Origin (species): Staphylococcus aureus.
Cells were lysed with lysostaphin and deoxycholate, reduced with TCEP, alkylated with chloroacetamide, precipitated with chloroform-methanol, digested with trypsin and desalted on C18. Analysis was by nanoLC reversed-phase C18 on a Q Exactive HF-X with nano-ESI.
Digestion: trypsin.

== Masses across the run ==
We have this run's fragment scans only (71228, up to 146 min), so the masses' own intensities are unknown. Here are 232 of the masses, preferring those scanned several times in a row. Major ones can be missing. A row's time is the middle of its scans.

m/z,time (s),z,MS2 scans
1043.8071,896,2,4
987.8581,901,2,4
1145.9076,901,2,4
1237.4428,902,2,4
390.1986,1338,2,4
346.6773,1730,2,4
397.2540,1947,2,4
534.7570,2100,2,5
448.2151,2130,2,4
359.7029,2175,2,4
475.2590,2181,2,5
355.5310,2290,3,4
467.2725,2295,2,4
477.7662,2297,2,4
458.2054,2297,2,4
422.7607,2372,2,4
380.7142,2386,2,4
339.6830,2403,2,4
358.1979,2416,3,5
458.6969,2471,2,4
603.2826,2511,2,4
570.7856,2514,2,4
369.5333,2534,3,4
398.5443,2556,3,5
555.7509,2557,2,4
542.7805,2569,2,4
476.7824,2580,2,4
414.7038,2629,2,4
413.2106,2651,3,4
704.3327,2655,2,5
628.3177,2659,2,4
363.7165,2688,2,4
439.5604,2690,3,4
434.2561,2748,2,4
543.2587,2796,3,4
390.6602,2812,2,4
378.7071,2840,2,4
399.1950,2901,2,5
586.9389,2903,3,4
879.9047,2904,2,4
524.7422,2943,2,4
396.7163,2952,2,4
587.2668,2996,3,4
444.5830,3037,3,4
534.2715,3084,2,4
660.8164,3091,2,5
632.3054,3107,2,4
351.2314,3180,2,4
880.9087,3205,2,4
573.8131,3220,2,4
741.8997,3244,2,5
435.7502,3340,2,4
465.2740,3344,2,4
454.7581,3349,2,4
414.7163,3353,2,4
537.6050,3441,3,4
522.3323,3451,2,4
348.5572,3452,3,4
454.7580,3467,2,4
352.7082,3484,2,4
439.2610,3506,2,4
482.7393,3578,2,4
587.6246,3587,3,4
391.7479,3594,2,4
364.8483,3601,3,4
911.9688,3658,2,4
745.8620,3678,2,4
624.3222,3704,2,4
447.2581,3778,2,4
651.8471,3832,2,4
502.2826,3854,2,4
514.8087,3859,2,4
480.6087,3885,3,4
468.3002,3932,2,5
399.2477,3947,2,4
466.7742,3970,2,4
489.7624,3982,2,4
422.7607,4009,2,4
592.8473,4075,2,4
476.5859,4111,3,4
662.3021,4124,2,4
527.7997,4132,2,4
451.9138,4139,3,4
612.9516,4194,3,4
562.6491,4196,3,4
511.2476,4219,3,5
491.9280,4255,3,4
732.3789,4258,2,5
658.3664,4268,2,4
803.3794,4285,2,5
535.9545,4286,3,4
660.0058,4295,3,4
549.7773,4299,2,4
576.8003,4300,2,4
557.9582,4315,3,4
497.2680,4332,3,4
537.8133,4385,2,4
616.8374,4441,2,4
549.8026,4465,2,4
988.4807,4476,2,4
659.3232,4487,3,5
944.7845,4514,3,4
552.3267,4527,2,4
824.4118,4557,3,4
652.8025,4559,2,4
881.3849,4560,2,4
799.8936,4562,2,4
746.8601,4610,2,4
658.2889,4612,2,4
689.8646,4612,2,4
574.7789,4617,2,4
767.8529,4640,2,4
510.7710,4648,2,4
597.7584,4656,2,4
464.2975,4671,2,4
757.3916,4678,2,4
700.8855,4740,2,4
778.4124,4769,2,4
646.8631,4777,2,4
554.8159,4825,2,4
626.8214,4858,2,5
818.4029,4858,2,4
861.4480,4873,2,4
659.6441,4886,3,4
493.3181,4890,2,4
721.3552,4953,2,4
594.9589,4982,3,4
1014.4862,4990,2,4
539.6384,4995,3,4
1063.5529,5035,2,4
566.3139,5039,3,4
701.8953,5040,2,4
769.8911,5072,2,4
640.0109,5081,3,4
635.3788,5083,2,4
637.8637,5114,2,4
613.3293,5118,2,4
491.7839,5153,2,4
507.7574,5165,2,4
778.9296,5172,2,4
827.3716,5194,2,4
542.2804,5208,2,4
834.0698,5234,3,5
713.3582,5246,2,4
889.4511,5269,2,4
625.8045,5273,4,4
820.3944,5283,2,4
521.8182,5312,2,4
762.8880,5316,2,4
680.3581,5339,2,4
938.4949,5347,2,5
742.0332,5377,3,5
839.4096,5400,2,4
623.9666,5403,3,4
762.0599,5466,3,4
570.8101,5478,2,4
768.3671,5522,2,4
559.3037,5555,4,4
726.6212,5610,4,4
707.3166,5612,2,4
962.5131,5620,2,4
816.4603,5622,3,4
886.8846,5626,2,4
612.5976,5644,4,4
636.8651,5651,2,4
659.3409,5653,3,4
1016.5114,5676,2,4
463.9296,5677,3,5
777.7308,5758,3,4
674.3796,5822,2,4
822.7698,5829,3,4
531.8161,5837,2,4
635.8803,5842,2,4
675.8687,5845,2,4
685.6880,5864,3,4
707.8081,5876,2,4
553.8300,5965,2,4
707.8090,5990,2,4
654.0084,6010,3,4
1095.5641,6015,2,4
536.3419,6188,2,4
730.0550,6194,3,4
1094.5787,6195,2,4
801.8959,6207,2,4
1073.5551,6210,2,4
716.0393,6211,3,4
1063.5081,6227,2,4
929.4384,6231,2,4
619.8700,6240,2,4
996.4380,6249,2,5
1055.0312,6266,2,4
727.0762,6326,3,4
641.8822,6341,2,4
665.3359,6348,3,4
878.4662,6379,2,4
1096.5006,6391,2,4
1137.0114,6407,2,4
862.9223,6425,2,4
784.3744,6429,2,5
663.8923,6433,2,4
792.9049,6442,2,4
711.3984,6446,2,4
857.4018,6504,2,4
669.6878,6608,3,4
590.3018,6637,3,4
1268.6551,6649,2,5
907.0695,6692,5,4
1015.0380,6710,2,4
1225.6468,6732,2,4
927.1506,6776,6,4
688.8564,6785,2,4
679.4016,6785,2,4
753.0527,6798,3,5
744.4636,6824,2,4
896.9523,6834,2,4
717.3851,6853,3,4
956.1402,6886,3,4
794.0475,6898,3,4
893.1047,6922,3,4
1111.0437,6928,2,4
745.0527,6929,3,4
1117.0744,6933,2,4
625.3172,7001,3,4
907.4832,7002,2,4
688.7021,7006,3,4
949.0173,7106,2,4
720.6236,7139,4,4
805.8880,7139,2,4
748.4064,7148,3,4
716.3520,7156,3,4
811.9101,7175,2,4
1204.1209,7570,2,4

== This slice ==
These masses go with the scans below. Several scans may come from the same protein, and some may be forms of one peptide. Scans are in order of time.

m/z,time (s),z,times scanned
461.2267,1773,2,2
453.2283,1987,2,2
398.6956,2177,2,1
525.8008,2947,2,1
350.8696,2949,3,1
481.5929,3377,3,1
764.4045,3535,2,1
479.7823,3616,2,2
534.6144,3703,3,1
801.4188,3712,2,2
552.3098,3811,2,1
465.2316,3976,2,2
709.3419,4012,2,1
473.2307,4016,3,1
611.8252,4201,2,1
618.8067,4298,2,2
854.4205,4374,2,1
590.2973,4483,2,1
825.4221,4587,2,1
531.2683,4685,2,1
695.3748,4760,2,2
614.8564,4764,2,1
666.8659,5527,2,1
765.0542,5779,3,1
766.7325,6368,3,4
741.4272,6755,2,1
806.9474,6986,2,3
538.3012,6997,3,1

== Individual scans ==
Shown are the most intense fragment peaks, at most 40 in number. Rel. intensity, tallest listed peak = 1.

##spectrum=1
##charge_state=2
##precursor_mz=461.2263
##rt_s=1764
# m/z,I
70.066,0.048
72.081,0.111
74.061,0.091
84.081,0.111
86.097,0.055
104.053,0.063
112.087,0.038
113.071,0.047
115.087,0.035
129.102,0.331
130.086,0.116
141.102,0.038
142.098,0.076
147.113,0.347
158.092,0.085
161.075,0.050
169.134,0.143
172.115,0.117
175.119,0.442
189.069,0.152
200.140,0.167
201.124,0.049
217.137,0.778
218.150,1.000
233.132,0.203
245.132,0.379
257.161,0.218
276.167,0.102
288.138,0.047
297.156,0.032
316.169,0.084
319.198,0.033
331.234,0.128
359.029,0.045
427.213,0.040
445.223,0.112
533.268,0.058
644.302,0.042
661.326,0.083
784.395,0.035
Ion assignments: 74.06 = imm. T; 86.10 = imm. L/I; 104.05 = imm. M; 112.09 = imm. R-NH3; 158.09 = y1-NH3; 175.12 = y1; 233.13 = a2; 276.17 = y2; 533.27 = y4; 644.30 = y5-NH3; 661.33 = y5
Candidate: M[+15.9949]IQQETR
Chance of being right: 99%
Close rivals: none

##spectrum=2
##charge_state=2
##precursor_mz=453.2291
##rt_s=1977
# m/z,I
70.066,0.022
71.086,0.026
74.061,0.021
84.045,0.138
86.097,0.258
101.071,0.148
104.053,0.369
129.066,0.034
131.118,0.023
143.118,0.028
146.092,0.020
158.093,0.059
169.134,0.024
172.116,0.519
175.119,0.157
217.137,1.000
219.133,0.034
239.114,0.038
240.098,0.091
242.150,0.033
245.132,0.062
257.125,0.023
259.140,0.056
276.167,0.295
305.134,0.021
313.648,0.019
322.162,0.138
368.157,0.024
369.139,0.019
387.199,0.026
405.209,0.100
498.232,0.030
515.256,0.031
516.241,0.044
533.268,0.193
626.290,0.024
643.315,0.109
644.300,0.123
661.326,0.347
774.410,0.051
Compared with scan 1, the neutral mass is about 15.99 Da lighter. Recurring here: scan 1's y1, y2, y4 and y5.
Ion assignments: 74.06 = imm. T; 84.05 = imm. E-H2O; 86.10 = imm. L/I; 101.07 = imm. Q; 104.05 = imm. M; 158.09 = y1-NH3; 175.12 = y1; 217.14 = a2; 242.15 = internal IQ; 245.13 = b2; 257.13 = internal QQ; 259.14 = y2-NH3; 276.17 = y2; 322.16 = y5-H2O²⁺; 387.20 = y3-H2O; 405.21 = y3; 515.26 = y4-H2O; 516.24 = y4-NH3; 533.27 = y4; 643.32 = y5-H2O; 644.30 = y5-NH3; 661.33 = y5; 774.41 = y6
Candidate: MIQQETR
Chance of being right: 99%
Close rivals: none

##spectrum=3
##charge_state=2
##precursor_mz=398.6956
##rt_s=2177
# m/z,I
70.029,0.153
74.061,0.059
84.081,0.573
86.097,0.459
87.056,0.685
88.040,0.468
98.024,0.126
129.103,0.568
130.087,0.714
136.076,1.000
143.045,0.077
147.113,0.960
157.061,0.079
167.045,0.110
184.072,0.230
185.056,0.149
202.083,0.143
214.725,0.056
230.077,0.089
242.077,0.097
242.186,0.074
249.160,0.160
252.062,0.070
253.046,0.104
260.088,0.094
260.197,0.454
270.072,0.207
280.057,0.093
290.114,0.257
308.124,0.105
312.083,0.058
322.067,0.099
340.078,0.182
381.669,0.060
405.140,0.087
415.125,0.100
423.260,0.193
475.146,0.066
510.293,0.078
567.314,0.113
Ion assignments: 84.08 = imm. K-NH3; 86.10 = imm. L/I; 87.06 = a1; 88.04 = imm. D; 129.10 = y1-H2O; 130.09 = y1-NH3; 136.08 = imm. Y; 147.11 = y1; 202.08 = a2; 230.08 = b2; 242.08 = internal DGS-H2O; 242.19 = y2-H2O; 260.09 = internal DGS; 260.20 = y2; 270.07 = b3-NH3; 290.11 = internal GSY-H2O; 308.12 = internal GSY; 423.26 = y3; 510.29 = y4; 567.31 = y5
Candidate: NDGSYIK
Chance of being right: 99%
Close rivals: none

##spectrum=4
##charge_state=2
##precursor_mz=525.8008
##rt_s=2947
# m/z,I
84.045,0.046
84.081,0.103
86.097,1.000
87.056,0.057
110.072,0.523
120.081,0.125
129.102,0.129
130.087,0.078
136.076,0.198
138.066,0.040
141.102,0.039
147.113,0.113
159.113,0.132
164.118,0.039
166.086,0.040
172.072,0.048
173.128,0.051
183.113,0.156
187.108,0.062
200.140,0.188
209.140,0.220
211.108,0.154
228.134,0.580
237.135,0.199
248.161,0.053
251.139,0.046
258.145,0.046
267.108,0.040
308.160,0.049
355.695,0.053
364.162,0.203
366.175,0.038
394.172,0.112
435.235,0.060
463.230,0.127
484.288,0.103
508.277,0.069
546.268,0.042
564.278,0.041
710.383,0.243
Ion assignments: 84.05 = imm. E-H2O; 84.08 = imm. K-NH3; 86.10 = imm. L/I; 87.06 = imm. N; 110.07 = imm. H; 129.10 = y1-H2O; 130.09 = y1-NH3; 147.11 = y1; 200.14 = a2; 209.14 = internal HV-CO; 211.11 = b2-NH3; 228.13 = b2; 237.14 = internal HV; 248.16 = y2; 267.11 = internal EH; 355.70 = y6²⁺; 364.16 = internal PEH; 366.18 = internal EHV; 463.23 = internal PEHV; 484.29 = y4; 564.28 = internal PEHVT; 710.38 = y6
Candidate: INLPEHVTK
Chance of being right: 99%
Close rivals: none

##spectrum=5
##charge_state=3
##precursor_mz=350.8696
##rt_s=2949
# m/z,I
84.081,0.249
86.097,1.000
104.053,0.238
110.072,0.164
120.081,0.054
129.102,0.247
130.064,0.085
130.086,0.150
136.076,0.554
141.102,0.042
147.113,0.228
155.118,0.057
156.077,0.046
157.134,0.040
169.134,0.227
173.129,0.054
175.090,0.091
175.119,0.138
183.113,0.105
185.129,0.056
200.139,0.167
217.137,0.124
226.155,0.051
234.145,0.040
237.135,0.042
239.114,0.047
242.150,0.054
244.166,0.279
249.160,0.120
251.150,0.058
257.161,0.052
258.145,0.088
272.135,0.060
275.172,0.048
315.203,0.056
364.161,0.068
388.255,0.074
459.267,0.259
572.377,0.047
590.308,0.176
Ion assignments: 84.08 = imm. K-NH3; 86.10 = imm. L/I; 110.07 = imm. H; 129.10 = y1-H2O; 130.09 = y1-NH3; 147.11 = y1; 200.14 = a2; 364.16 = internal PEH
Candidate: INLPEHVTK
Chance of being right: 55%
Close rivals: KKYEINQK - 10%
The fragments do not clearly separate these candidates.

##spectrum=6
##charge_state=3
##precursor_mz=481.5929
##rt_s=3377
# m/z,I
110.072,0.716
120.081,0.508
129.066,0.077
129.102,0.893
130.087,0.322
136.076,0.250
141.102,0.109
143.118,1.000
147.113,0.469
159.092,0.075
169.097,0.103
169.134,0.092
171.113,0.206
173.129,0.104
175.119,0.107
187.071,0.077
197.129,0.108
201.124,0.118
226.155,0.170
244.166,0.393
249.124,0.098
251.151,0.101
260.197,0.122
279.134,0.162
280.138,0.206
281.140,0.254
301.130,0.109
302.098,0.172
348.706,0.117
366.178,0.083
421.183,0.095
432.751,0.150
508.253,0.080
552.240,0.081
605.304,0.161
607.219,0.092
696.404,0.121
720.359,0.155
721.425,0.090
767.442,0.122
Ion assignments: 110.07 = imm. H; 129.10 = y1-H2O; 130.09 = y1-NH3; 136.08 = imm. Y; 143.12 = a2; 147.11 = y1; 171.11 = b2; 187.07 = internal AD; 226.16 = y2-H2O; 244.17 = y2; 251.15 = internal IH; 301.13 = internal HY; 302.10 = internal ADD; 366.18 = internal DIH; 721.43 = y6
Candidate: GLADDIHYSVKPK
Chance of being right: 90%
Close rivals: none

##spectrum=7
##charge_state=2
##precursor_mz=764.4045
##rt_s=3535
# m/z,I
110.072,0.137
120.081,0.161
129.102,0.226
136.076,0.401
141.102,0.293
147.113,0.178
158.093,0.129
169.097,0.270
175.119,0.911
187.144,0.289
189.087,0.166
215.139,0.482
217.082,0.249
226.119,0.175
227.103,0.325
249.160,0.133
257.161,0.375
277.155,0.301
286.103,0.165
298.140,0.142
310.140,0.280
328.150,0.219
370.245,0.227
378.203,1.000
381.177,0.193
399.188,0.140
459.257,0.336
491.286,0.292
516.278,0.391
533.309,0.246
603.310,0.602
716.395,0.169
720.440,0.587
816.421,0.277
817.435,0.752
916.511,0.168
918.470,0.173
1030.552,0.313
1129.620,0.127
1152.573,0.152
Ion assignments: 129.10 = y1-H2O; 141.10 = a2; 147.11 = y1; 169.10 = b2; 298.14 = b3; 310.14 = internal PET-H2O; 328.15 = internal PET; 381.18 = b4-H2O; 399.19 = b4; 459.26 = y4; 516.28 = y5; 603.31 = y6; 716.40 = y7; 817.44 = y8; 916.51 = y9; 1030.55 = y10; 1129.62 = y11
Candidate: APETVNVTISGPQSK
Chance of being right: 99%
Close rivals: none

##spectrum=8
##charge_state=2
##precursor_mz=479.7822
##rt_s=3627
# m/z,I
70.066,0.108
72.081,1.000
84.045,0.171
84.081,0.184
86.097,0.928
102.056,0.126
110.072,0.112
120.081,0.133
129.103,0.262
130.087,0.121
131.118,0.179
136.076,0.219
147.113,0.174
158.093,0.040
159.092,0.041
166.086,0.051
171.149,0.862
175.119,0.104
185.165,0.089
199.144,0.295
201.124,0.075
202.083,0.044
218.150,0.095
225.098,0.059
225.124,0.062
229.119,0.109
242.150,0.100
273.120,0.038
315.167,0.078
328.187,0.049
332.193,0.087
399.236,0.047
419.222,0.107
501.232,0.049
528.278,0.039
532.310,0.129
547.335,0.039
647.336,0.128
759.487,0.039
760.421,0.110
Ion assignments: 72.08 = imm. V; 84.08 = imm. K-NH3; 86.10 = imm. L/I; 129.10 = y1-H2O; 130.09 = y1-NH3; 147.11 = y1; 171.15 = a2; 199.14 = b2; 201.12 = y2-NH3; 202.08 = internal SN; 218.15 = y2; 229.12 = internal ID; 273.12 = internal SNA; 315.17 = y3-NH3; 328.19 = internal VID; 332.19 = y3; 419.22 = y4; 532.31 = y5; 647.34 = y6; 760.42 = y7
Candidate: VVIDLSNAK
Chance of being right: 99%
Close rivals: none

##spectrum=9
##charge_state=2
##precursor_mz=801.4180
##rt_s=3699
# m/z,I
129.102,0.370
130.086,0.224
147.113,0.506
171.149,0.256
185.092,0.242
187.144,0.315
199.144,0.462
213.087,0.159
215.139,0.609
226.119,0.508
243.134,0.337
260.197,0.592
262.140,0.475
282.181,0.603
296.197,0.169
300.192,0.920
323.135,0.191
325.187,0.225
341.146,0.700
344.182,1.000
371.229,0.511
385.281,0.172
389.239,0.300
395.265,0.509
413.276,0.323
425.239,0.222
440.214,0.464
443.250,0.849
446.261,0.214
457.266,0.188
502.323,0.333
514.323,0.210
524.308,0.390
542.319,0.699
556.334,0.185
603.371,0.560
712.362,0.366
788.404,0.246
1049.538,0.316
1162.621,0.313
Ion assignments: 129.10 = y1-H2O; 130.09 = y1-NH3; 147.11 = y1; 185.09 = a2; 213.09 = b2; 262.14 = y2; 282.18 = internal VIS-H2O; 300.19 = internal VIS; 323.14 = b3-H2O; 325.19 = internal PQV; 341.15 = b3; 440.21 = b4; 446.26 = y4; 712.36 = y6; 1049.54 = y9; 1162.62 = y10
Candidate: DPQVISHLHEAIDK
Chance of being right: 99%
Close rivals: none

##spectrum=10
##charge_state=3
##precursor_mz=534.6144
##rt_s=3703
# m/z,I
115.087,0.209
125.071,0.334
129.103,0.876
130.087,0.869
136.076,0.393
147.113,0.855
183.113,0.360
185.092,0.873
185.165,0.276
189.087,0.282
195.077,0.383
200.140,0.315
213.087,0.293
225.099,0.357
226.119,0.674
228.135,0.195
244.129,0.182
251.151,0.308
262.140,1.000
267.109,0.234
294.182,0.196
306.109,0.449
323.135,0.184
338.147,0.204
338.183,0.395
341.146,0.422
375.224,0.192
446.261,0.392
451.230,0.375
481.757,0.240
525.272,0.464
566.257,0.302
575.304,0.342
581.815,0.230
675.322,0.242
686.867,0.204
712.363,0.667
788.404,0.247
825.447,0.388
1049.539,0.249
The same neutral mass as scan 9, in a different charge state and at about the same time. Shared peaks include that scan's b2, b3, y1, y2, y4, y6 and y9.
Ion assignments: 129.10 = y1-H2O; 130.09 = y1-NH3; 147.11 = y1; 185.09 = a2; 195.08 = b2-H2O; 200.14 = internal QV-CO; 213.09 = b2; 225.10 = internal SH; 226.12 = internal PQ; 228.14 = internal QV; 244.13 = y2-H2O; 251.15 = internal HL; 262.14 = y2; 267.11 = internal HE; 323.14 = b3-H2O; 338.15 = internal HEA; 338.18 = internal ISH; 341.15 = b3; 375.22 = y3; 446.26 = y4; 451.23 = internal LHEA; 481.76 = y8²⁺; 525.27 = y9²⁺; 575.30 = y5; 581.82 = y10²⁺; 686.87 = y12-NH3²⁺; 712.36 = y6; 825.45 = y7; 1049.54 = y9
Candidate: DPQVISHLHEAIDK
Chance of being right: 99%
Close rivals: none

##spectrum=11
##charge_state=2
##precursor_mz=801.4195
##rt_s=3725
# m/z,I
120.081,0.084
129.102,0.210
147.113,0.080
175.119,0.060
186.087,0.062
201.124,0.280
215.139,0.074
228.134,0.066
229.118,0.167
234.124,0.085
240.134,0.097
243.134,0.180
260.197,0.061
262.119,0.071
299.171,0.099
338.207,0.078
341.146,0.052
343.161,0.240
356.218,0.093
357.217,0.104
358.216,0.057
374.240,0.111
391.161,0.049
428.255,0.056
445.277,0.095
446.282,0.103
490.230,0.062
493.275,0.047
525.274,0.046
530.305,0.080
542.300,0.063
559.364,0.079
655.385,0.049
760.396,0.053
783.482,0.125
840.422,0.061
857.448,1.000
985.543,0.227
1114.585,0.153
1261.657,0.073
The same neutral mass as scan 10, at another charge and at about the same time. The peaks in common include scan 10's b3, y1 and y9²⁺.
Ion assignments: 129.10 = y1-H2O; 147.11 = y1; 341.15 = b3; 357.22 = y3-H2O; 428.26 = y4-H2O; 525.27 = y9²⁺
Candidate: DPQVISHLHEAIDK
Chance of being right: 60%
Close rivals: none
Looks chimeric with: DLNFEKPTEIQNR, 2+, precursor 802.41. Ions: 175.12 = y1; 229.12 = b2; 343.16 = b3; 490.23 = b4; 530.31 = y4; 760.40 = y6; 857.45 = y7; 985.54 = y8; 1114.59 = y9; 1261.66 = y10

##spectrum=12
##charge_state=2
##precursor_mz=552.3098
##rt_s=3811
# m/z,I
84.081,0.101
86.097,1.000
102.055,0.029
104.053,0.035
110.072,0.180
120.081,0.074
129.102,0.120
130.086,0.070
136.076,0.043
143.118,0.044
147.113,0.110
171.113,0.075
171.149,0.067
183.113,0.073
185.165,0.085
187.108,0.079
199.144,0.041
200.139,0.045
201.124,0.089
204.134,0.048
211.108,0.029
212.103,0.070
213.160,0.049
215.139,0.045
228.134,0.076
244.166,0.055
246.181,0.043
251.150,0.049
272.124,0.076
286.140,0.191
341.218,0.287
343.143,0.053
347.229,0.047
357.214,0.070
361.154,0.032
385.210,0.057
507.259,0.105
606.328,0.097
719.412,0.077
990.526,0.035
Ion assignments: 84.08 = imm. K-NH3; 86.10 = imm. L/I; 129.10 = y1-H2O; 130.09 = y1-NH3; 143.12 = a2; 147.11 = y1; 171.11 = b2; 183.11 = internal TV-H2O; 185.17 = internal VI-CO; 201.12 = internal TV; 213.16 = internal VI; 246.18 = y2; 272.12 = internal GDV; 286.14 = b3; 343.14 = internal VC[+57.0215]T-H2O; 347.23 = y3; 357.21 = a4; 361.15 = internal VC[+57.0215]T; 385.21 = b4; 507.26 = y4; 606.33 = y5; 719.41 = y6; 990.53 = y9
Candidate: IGDVIVC[+57.0215]TVK
Chance of being right: 99%
Close rivals: none

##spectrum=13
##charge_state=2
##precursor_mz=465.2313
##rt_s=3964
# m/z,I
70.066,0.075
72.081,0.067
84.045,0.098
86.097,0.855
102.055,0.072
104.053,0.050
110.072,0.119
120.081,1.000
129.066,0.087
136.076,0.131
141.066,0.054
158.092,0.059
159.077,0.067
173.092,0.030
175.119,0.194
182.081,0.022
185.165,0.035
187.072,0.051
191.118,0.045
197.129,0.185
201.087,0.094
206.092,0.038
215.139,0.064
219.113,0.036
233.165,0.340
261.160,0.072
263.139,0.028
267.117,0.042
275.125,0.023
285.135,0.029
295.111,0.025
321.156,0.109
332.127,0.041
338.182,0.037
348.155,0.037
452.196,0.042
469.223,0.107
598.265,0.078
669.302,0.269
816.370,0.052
Ion assignments: 84.05 = imm. E-H2O; 86.10 = imm. L/I; 102.06 = imm. E; 104.05 = imm. M; 120.08 = imm. F; 136.08 = imm. Y; 158.09 = y1-NH3; 173.09 = internal AE-CO; 175.12 = y1; 191.12 = internal FA-CO; 201.09 = internal AE; 219.11 = internal FA; 233.17 = a2; 261.16 = b2; 267.12 = internal MY-CO; 295.11 = internal MY; 321.16 = y2-NH3; 332.13 = internal AEM; 338.18 = y2; 348.16 = internal FAE; 452.20 = y3-NH3; 469.22 = y3; 598.27 = y4; 669.30 = y5; 816.37 = y6
Candidate: LFAEMYR
Chance of being right: 99%
Close rivals: none

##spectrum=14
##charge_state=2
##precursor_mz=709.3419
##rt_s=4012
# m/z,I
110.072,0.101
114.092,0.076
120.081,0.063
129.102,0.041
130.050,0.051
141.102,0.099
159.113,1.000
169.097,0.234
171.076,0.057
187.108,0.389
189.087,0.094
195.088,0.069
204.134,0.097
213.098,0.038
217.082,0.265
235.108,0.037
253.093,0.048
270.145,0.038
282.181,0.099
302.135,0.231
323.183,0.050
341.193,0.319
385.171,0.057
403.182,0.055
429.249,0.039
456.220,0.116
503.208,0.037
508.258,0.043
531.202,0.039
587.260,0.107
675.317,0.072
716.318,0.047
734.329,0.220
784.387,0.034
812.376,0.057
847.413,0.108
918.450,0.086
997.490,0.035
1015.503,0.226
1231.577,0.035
Ion assignments: 110.07 = imm. H; 120.08 = imm. F; 129.10 = y1-H2O; 159.11 = a2; 169.10 = b2-H2O; 187.11 = b2; 189.09 = internal DT-CO; 195.09 = internal HG; 204.13 = y2; 217.08 = internal DT; 253.09 = internal DH; 270.15 = internal TPA; 282.18 = internal PAI; 302.14 = b3; 323.18 = y3-H2O; 341.19 = y3; 385.17 = b4-H2O; 403.18 = b4; 429.25 = internal PAIF; 456.22 = y4; 508.26 = y9²⁺; 531.20 = internal FMDH; 587.26 = y5; 675.32 = internal PAIFMD; 716.32 = y6-H2O; 734.33 = y6; 847.41 = y7; 918.45 = y8; 997.49 = y9-H2O; 1015.50 = y9; 1231.58 = y11
Candidate: SVDTPAIFMDHGK
Chance of being right: 99%
Close rivals: none

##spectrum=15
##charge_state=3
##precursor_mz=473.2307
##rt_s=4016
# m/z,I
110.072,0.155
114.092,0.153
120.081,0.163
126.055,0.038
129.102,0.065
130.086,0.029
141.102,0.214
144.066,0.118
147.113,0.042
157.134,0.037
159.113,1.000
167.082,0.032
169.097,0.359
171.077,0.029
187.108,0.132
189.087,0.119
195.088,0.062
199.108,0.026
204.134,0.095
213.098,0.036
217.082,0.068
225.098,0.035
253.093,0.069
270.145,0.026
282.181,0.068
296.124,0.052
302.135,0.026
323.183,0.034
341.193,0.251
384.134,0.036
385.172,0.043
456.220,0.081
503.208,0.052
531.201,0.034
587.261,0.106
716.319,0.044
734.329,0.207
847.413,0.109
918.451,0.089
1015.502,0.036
Same neutral mass as scan 14, at another charge and at about the same time. Shared peaks include that scan's y2, y3, y4, y5, y6, y7, y8 and y9.
Ion assignments: 110.07 = imm. H; 120.08 = imm. F; 129.10 = y1-H2O; 130.09 = y1-NH3; 147.11 = y1; 159.11 = a2; 169.10 = b2-H2O; 187.11 = b2; 189.09 = internal DT-CO; 195.09 = internal HG; 199.11 = internal TP; 204.13 = y2; 217.08 = internal DT; 225.10 = internal DH-CO; 253.09 = internal DH; 270.15 = internal TPA; 282.18 = internal PAI; 302.14 = b3; 323.18 = y3-H2O; 341.19 = y3; 384.13 = internal MDH; 385.17 = b4-H2O; 456.22 = y4; 531.20 = internal FMDH; 587.26 = y5; 716.32 = y6-H2O; 734.33 = y6; 847.41 = y7; 918.45 = y8; 1015.50 = y9
Candidate: SVDTPAIFMDHGK
Chance of being right: 99%
Close rivals: none

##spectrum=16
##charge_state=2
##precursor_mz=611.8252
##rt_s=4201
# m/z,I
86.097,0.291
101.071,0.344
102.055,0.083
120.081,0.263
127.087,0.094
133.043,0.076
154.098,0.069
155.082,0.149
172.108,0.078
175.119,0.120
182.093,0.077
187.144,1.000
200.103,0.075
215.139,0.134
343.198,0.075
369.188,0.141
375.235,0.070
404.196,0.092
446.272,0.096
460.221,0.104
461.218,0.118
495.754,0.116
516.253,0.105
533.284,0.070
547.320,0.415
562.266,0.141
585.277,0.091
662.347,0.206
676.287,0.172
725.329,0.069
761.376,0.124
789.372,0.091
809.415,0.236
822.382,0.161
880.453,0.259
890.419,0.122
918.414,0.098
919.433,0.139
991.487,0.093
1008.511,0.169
Ion assignments: 86.10 = imm. L/I; 101.07 = imm. Q; 120.08 = imm. F; 172.11 = internal QA-CO; 175.12 = y1; 187.14 = a2; 200.10 = internal QA; 215.14 = b2; 343.20 = b3; 375.24 = y3; 446.27 = y4; 495.75 = y9-H2O²⁺; 547.32 = y5; 662.35 = y6; 809.42 = y7; 880.45 = y8; 991.49 = y9-NH3; 1008.51 = y9
Candidate: TIQAFDTALSR
Chance of being right: 99%
Close rivals: none

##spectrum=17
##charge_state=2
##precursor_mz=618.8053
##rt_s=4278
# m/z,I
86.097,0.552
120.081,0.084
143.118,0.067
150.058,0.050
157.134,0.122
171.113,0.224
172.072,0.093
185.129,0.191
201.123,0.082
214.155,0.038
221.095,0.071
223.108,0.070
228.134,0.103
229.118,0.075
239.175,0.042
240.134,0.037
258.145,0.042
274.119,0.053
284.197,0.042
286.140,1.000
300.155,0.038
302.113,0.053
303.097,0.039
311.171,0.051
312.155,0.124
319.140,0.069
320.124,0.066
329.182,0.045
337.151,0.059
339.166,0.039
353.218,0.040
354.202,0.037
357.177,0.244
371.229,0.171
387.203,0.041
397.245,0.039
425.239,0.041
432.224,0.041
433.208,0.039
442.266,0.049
Ion assignments: 86.10 = imm. L/I; 120.08 = imm. F
Candidate: FDENAC[+57.0215]VIIR
Chance of being right: 60%
Close rivals: none

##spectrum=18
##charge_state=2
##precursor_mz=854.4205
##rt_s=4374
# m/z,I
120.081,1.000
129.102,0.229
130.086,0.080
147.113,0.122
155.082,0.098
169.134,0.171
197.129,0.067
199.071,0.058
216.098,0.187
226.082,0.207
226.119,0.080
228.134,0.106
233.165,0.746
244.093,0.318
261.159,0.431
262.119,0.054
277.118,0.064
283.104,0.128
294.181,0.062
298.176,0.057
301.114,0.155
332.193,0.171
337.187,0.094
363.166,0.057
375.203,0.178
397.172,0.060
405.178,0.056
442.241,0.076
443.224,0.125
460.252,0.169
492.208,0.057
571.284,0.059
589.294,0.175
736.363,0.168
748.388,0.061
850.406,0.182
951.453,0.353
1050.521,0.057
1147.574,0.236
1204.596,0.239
Ion assignments: 120.08 = imm. F; 129.10 = y1-H2O; 130.09 = y1-NH3; 147.11 = y1; 155.08 = internal GP; 169.13 = internal PV-CO; 197.13 = internal PV; 216.10 = internal TN; 226.08 = internal NE-H2O; 228.13 = internal LN; 233.17 = a2; 244.09 = internal NE; 261.16 = b2; 262.12 = internal NF; 277.12 = internal FE; 283.10 = internal NEG-H2O; 298.18 = internal PVT; 301.11 = internal NEG; 332.19 = y3; 363.17 = internal TNF; 375.20 = b3; 405.18 = internal FEQ; 442.24 = y4-H2O; 443.22 = y4-NH3; 460.25 = y4; 492.21 = internal TNFE; 571.28 = y5-H2O; 589.29 = y5; 736.36 = y6; 850.41 = y7; 951.45 = y8; 1050.52 = y9; 1147.57 = y10; 1204.60 = y11
Candidate: FLNEGPVTNFEQANK
Chance of being right: 98%
Close rivals: none

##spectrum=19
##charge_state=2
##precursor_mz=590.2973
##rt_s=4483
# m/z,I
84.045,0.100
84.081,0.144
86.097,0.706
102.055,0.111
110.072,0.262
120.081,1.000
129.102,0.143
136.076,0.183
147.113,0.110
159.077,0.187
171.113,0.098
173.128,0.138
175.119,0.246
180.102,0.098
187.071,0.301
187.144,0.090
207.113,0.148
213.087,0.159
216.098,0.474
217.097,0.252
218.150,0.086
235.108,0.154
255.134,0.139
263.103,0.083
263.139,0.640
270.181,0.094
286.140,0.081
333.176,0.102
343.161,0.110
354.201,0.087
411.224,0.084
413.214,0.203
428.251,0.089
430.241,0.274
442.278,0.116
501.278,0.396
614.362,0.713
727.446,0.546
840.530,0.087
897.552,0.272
Ion assignments: nothing assigned
Candidate: no peptide assigned

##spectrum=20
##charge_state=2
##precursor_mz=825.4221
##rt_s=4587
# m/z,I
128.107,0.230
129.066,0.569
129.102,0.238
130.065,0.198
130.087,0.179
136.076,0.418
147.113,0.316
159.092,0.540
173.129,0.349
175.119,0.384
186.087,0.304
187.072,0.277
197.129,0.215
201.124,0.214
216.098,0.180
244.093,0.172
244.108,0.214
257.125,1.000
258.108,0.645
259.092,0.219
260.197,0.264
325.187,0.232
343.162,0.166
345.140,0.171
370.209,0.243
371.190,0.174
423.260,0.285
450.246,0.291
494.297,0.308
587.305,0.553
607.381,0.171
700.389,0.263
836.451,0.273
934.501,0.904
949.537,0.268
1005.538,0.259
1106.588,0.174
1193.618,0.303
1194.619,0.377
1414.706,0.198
Ion assignments: 129.10 = y1-H2O; 130.09 = y1-NH3; 136.08 = imm. Y; 147.11 = y1; 173.13 = a2; 201.12 = b2; 216.10 = internal TGG; 244.09 = internal GGE; 260.20 = y2; 343.16 = internal LND; 345.14 = internal TGGE; 371.19 = internal EQL; 423.26 = y3; 494.30 = y4; 607.38 = y5; 836.45 = y7; 949.54 = y8
Candidate: VTGGEEQLNDIAYLK
Chance of being right: 99%
Close rivals: none

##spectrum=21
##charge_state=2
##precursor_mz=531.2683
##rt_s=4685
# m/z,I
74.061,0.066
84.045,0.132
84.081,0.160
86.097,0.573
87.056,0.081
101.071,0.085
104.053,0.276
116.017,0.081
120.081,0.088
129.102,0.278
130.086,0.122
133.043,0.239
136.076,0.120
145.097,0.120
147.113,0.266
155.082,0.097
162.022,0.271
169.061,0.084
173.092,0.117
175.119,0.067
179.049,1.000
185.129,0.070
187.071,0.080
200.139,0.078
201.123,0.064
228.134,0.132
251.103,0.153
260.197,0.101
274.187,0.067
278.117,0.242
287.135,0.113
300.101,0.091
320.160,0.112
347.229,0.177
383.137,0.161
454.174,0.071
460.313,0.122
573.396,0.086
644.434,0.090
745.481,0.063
Ion assignments: 74.06 = a1; 86.10 = imm. L/I; 87.06 = imm. N; 133.04 = imm. C(cam); 145.10 = a2; 155.08 = b2-H2O; 173.09 = b2; 179.05 = y1; 278.12 = y2; 287.14 = b3
Candidate: TANIGDVIVC[+57.0215]
Chance of being right: 60%
Close rivals: none

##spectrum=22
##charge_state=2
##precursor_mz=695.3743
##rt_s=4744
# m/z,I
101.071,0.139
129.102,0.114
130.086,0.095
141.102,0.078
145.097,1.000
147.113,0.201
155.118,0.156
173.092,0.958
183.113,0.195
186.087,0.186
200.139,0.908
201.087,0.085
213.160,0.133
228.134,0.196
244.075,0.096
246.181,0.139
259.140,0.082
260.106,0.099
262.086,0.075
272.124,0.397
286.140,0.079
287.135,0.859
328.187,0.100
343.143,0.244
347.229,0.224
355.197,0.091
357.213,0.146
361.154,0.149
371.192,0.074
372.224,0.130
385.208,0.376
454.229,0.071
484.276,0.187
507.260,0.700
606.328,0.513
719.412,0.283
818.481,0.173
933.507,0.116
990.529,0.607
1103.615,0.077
Relative to scan 12, the neutral mass is about 286.13 Da heavier. Recurring here: scan 12's y1, y2, y3, y4, y5, y6 and y9.
Ion assignments: 129.10 = y1-H2O; 130.09 = y1-NH3; 145.10 = a2; 147.11 = y1; 173.09 = b2; 186.09 = internal AN; 200.14 = internal NI-CO; 213.16 = internal VI; 228.13 = internal NI; 244.08 = internal C[+57.0215]T-H2O; 246.18 = y2; 259.14 = a3; 260.11 = internal VC[+57.0215]; 262.09 = internal C[+57.0215]T; 272.12 = internal GDV; 286.14 = internal IGD; 287.14 = b3; 328.19 = internal DVI; 343.14 = internal VC[+57.0215]T-H2O; 347.23 = y3; 361.15 = internal VC[+57.0215]T; 385.21 = internal IGDV; 507.26 = y4; 606.33 = y5; 719.41 = y6; 818.48 = y7; 933.51 = y8; 990.53 = y9; 1103.62 = y10
Candidate: TANIGDVIVC[+57.0215]TVK
Chance of being right: 99%
Close rivals: none

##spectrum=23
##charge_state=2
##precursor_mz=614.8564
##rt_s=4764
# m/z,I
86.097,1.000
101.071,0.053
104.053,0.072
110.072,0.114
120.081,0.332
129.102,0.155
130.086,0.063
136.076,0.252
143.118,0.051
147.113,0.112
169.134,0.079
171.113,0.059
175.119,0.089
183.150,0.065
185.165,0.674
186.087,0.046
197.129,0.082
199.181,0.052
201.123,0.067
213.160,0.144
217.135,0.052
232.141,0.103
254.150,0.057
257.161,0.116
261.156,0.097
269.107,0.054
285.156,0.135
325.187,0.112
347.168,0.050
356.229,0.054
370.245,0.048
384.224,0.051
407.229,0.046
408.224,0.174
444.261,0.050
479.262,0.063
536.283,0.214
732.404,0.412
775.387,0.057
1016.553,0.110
Ion assignments: 86.10 = imm. L/I; 120.08 = imm. F; 129.10 = y1-H2O; 130.09 = y1-NH3; 143.12 = internal IG-CO; 147.11 = y1; 169.13 = internal PV-CO; 171.11 = internal IG; 185.17 = a2; 197.13 = internal PV; 213.16 = b2; 254.15 = internal PVG; 261.16 = y3; 285.16 = internal IGGG; 325.19 = internal GGLP; 356.23 = a5; 384.22 = b5; 408.22 = y4; 479.26 = y5; 536.28 = y6; 732.40 = y8; 1016.55 = y12
Candidate: VIGGGLPVGAFGGK
Chance of being right: 99%
Close rivals: none

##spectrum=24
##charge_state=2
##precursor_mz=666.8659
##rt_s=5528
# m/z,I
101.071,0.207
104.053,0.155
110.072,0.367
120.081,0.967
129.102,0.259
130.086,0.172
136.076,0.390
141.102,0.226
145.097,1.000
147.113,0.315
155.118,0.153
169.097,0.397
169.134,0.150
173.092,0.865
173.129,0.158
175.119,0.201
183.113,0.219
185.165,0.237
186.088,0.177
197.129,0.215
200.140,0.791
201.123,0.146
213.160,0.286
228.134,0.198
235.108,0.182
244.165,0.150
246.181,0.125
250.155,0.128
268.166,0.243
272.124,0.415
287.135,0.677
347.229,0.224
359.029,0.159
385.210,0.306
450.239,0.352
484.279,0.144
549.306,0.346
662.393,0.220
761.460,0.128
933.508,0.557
Relative to scan 22, the neutral mass is about 57.02 Da lighter. The peaks in common include that scan's b2, b3, y1, y2 and y3. Shifted by that mass: that scan's y4 to 450.24, y5 to 549.31, y6 to 662.39, y7 to 761.46, y9 to 933.51.
Ion assignments: 129.10 = y1-H2O; 130.09 = y1-NH3; 145.10 = a2; 147.11 = y1; 173.09 = b2; 246.18 = y2; 272.12 = internal GDV; 287.14 = b3; 347.23 = y3; 385.21 = internal IGDV; 450.24 = y4; 549.31 = y5; 662.39 = y6; 761.46 = y7; 933.51 = y9
Candidate: TANIGDVIVCTVK
Chance of being right: 99%
Close rivals: none

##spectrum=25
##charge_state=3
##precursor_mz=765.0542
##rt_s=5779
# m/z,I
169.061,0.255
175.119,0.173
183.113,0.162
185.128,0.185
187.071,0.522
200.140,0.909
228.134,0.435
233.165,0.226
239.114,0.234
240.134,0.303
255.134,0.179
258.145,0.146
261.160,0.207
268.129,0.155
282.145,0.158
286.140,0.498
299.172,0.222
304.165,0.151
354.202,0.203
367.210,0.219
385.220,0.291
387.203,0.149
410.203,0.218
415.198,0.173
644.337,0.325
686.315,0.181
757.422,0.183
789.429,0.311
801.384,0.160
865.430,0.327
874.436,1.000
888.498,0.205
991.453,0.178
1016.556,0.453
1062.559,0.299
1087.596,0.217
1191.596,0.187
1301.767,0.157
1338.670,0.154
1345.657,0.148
Ion assignments: 169.06 = b2-H2O; 187.07 = b2; 233.17 = internal FL-CO; 239.11 = internal HT; 258.15 = a3; 261.16 = internal FL; 268.13 = b3-H2O; 282.15 = internal PPS; 286.14 = b3; 367.21 = y3-H2O; 385.22 = y3; 410.20 = internal PPSQ; 415.20 = b4-H2O; 644.34 = y6; 686.32 = internal PPSQFE; 757.42 = y7; 865.43 = y16-H2O²⁺; 874.44 = y16²⁺; 1062.56 = y10; 1191.60 = y11; 1338.67 = y12
Candidate: EGVFLPPSQFEGTFLSTAHTK
Chance of being right: 90%
Close rivals: none
Looks chimeric with: IAEEAGAVAVMALER, 2+, precursor 765.40. Ions: 175.12 = y1; 185.13 = b2; 304.17 = y2; 789.43 = y7; 888.50 = y8; 1016.56 = y10; 1087.60 = y11

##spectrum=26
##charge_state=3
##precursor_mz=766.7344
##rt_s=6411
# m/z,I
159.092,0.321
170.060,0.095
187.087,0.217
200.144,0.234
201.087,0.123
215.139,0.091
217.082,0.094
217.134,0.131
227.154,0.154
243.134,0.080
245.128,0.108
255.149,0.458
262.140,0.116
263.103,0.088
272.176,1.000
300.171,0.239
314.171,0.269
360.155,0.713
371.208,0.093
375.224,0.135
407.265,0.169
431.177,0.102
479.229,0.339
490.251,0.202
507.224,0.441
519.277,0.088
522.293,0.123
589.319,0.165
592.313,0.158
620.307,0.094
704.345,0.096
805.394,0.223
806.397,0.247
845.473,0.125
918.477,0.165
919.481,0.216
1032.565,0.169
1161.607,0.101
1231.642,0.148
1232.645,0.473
Ion assignments: nothing assigned
Candidate: none found

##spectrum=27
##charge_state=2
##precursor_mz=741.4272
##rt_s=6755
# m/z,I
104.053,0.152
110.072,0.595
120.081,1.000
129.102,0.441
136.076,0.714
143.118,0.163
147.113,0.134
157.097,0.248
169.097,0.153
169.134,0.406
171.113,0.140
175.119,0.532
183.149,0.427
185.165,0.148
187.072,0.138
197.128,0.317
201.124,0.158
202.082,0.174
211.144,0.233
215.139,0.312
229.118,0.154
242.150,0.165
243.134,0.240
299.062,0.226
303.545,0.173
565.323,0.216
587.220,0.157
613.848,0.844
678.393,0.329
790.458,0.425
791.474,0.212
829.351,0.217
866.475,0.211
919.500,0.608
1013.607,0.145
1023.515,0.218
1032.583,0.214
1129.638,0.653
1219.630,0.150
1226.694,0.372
Ion assignments: 120.08 = imm. F; 129.10 = a2; 143.12 = internal GL-CO; 157.10 = b2; 169.13 = internal VP-CO; 171.11 = internal GL; 175.12 = y1; 183.15 = internal PI-CO; 187.07 = internal EG; 197.13 = internal VP; 211.14 = internal PI; 215.14 = internal IE-CO; 242.15 = internal LQ; 243.13 = internal IE; 565.32 = y10²⁺; 613.85 = y11²⁺; 790.46 = y7; 919.50 = y8; 1032.58 = y9; 1129.64 = y10; 1226.69 = y11
Candidate: GVVPPIEGFLQGLR
Chance of being right: 99%
Close rivals: none

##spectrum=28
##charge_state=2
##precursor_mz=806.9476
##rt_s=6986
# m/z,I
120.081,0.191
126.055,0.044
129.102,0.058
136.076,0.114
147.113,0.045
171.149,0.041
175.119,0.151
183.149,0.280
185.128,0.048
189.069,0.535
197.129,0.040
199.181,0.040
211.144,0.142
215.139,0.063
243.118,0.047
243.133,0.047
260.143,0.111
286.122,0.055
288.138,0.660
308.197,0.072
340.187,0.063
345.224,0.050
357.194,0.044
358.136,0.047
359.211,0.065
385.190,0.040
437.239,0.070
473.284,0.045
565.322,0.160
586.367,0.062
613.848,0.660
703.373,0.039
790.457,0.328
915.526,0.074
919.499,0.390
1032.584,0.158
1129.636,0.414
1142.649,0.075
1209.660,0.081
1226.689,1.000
Compared with scan 27, this peptide measures about 131.04 Da heavier. The peaks in common include scan 27's y1, y7, y8, y9, y10, y10²⁺, y11 and y11²⁺. Moved by the same mass: scan 27's b2 to 288.14 (b3 here).
Ion assignments: 120.08 = imm. F; 175.12 = y1; 183.15 = internal PI-CO; 189.07 = b2; 197.13 = internal VP; 211.14 = internal PI; 215.14 = internal IE-CO; 243.13 = internal IE; 260.14 = a3; 288.14 = b3; 308.20 = internal PPI; 340.19 = internal PIE; 345.22 = y3; 437.24 = internal PPIE; 473.28 = y4; 565.32 = y10²⁺; 586.37 = y5; 613.85 = y11²⁺; 790.46 = y7; 919.50 = y8; 1032.58 = y9; 1129.64 = y10; 1209.66 = y11-NH3; 1226.69 = y11
Candidate: MGVVPPIEGFLQGLR
Chance of being right: 99%
Close rivals: none

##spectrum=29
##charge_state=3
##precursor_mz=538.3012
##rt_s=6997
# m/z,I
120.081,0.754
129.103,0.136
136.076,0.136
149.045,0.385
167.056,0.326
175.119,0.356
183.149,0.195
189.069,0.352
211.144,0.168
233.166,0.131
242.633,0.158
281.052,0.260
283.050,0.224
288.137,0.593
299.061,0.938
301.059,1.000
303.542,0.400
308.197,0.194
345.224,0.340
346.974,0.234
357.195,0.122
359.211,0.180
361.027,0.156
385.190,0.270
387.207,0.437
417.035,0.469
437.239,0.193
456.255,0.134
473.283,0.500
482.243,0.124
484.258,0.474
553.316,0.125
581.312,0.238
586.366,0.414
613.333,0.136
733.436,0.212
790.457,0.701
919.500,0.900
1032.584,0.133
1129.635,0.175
Same neutral mass as scan 28, in a different charge state and at about the same time. The peaks in common include that scan's y1, y3, y4, y5, y7, y8, y9 and y10.
Ion assignments: 120.08 = imm. F; 175.12 = y1; 183.15 = internal PI-CO; 189.07 = b2; 211.14 = internal PI; 288.14 = b3; 308.20 = internal PPI; 345.22 = y3; 359.21 = a4; 387.21 = b4; 437.24 = internal PPIE; 456.26 = y4-NH3; 473.28 = y4; 484.26 = b5; 553.32 = a6; 581.31 = b6; 586.37 = y5; 733.44 = y6; 790.46 = y7; 919.50 = y8; 1032.58 = y9; 1129.64 = y10
Candidate: MGVVPPIEGFLQGLR
Chance of being right: 99%
Close rivals: none

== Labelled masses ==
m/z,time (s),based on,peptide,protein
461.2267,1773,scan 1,M[+15.9949]IQQETR,rplN
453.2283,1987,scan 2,MIQQETR,rplN
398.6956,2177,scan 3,NDGSYIK,rplN
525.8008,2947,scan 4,INLPEHVTK,YbbR-like domain-containing protein (A0A6G4ZN26)
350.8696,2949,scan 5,INLPEHVTK (uncertain),"YbbR-like domain-containing protein (A0A6G4ZN26), if the peptide is right"
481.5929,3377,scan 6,GLADDIHYSVKPK,YbbR-like domain-containing protein (A0A6G4ZN26)
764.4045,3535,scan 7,APETVNVTISGPQSK,YbbR-like domain-containing protein (A0A6G4ZN26)
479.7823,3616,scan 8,VVIDLSNAK,YbbR-like domain-containing protein (A0A6G4ZN26)
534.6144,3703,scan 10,DPQVISHLHEAIDK,hemL1
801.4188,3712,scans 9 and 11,DPQVISHLHEAIDK,hemL1
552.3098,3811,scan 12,IGDVIVC[+57.0215]TVK,rplN
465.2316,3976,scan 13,LFAEMYR,hemL1
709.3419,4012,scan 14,SVDTPAIFMDHGK,hemL1
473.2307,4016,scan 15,SVDTPAIFMDHGK,hemL1
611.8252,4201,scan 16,TIQAFDTALSR,hemL1
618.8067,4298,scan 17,FDENAC[+57.0215]VIIR (uncertain),"rplN, if the peptide is right"
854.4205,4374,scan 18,FLNEGPVTNFEQANK,hemL1
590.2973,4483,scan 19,unknown,-
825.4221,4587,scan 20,VTGGEEQLNDIAYLK,YbbR-like domain-containing protein (A0A6G4ZN26)
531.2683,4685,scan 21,TANIGDVIVC[+57.0215] (uncertain),"rplN, if the peptide is right"
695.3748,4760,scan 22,TANIGDVIVC[+57.0215]TVK,rplN
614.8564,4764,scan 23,VIGGGLPVGAFGGK,hemL1
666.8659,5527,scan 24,TANIGDVIVCTVK,rplN
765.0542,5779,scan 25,EGVFLPPSQFEGTFLSTAHTK,hemL1
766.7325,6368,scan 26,unknown,-
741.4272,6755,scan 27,GVVPPIEGFLQGLR,hemL1
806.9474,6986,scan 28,MGVVPPIEGFLQGLR,hemL1
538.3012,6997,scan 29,MGVVPPIEGFLQGLR,hemL1

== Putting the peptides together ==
- Scans 1, 2, 3, 12, 22 and 24: 4 peptides of Large ribosomal subunit protein uL14 (rplN, Q99S31). These scans cover residues 1-7, 32-44 and 72-78 of its 122 residues. Scans 17 and 21 may belong here too.
- Scans 4, 6, 7, 8 and 20: 5 peptides of YbbR-like domain-containing protein (G6X74_13150, A0A6G4ZN26). These scans cover residues 63-77, 89-97, 109-121, 164-178 and 289-297 of its 310 residues. Scan 5 may belong here too.
- Scans 9, 10, 13, 14, 15, 16, 18, 23, 25, 27, 28 and 29: 9 peptides of Glutamate-1-semialdehyde 2,1-aminomutase 1 (hemL1, P0C1P8). These scans cover residues 30-42, 70-83, 212-226, 268-281, 359-373, 378-384, 389-409 and 415-425 of its 428 residues. Scan 11 may belong here too.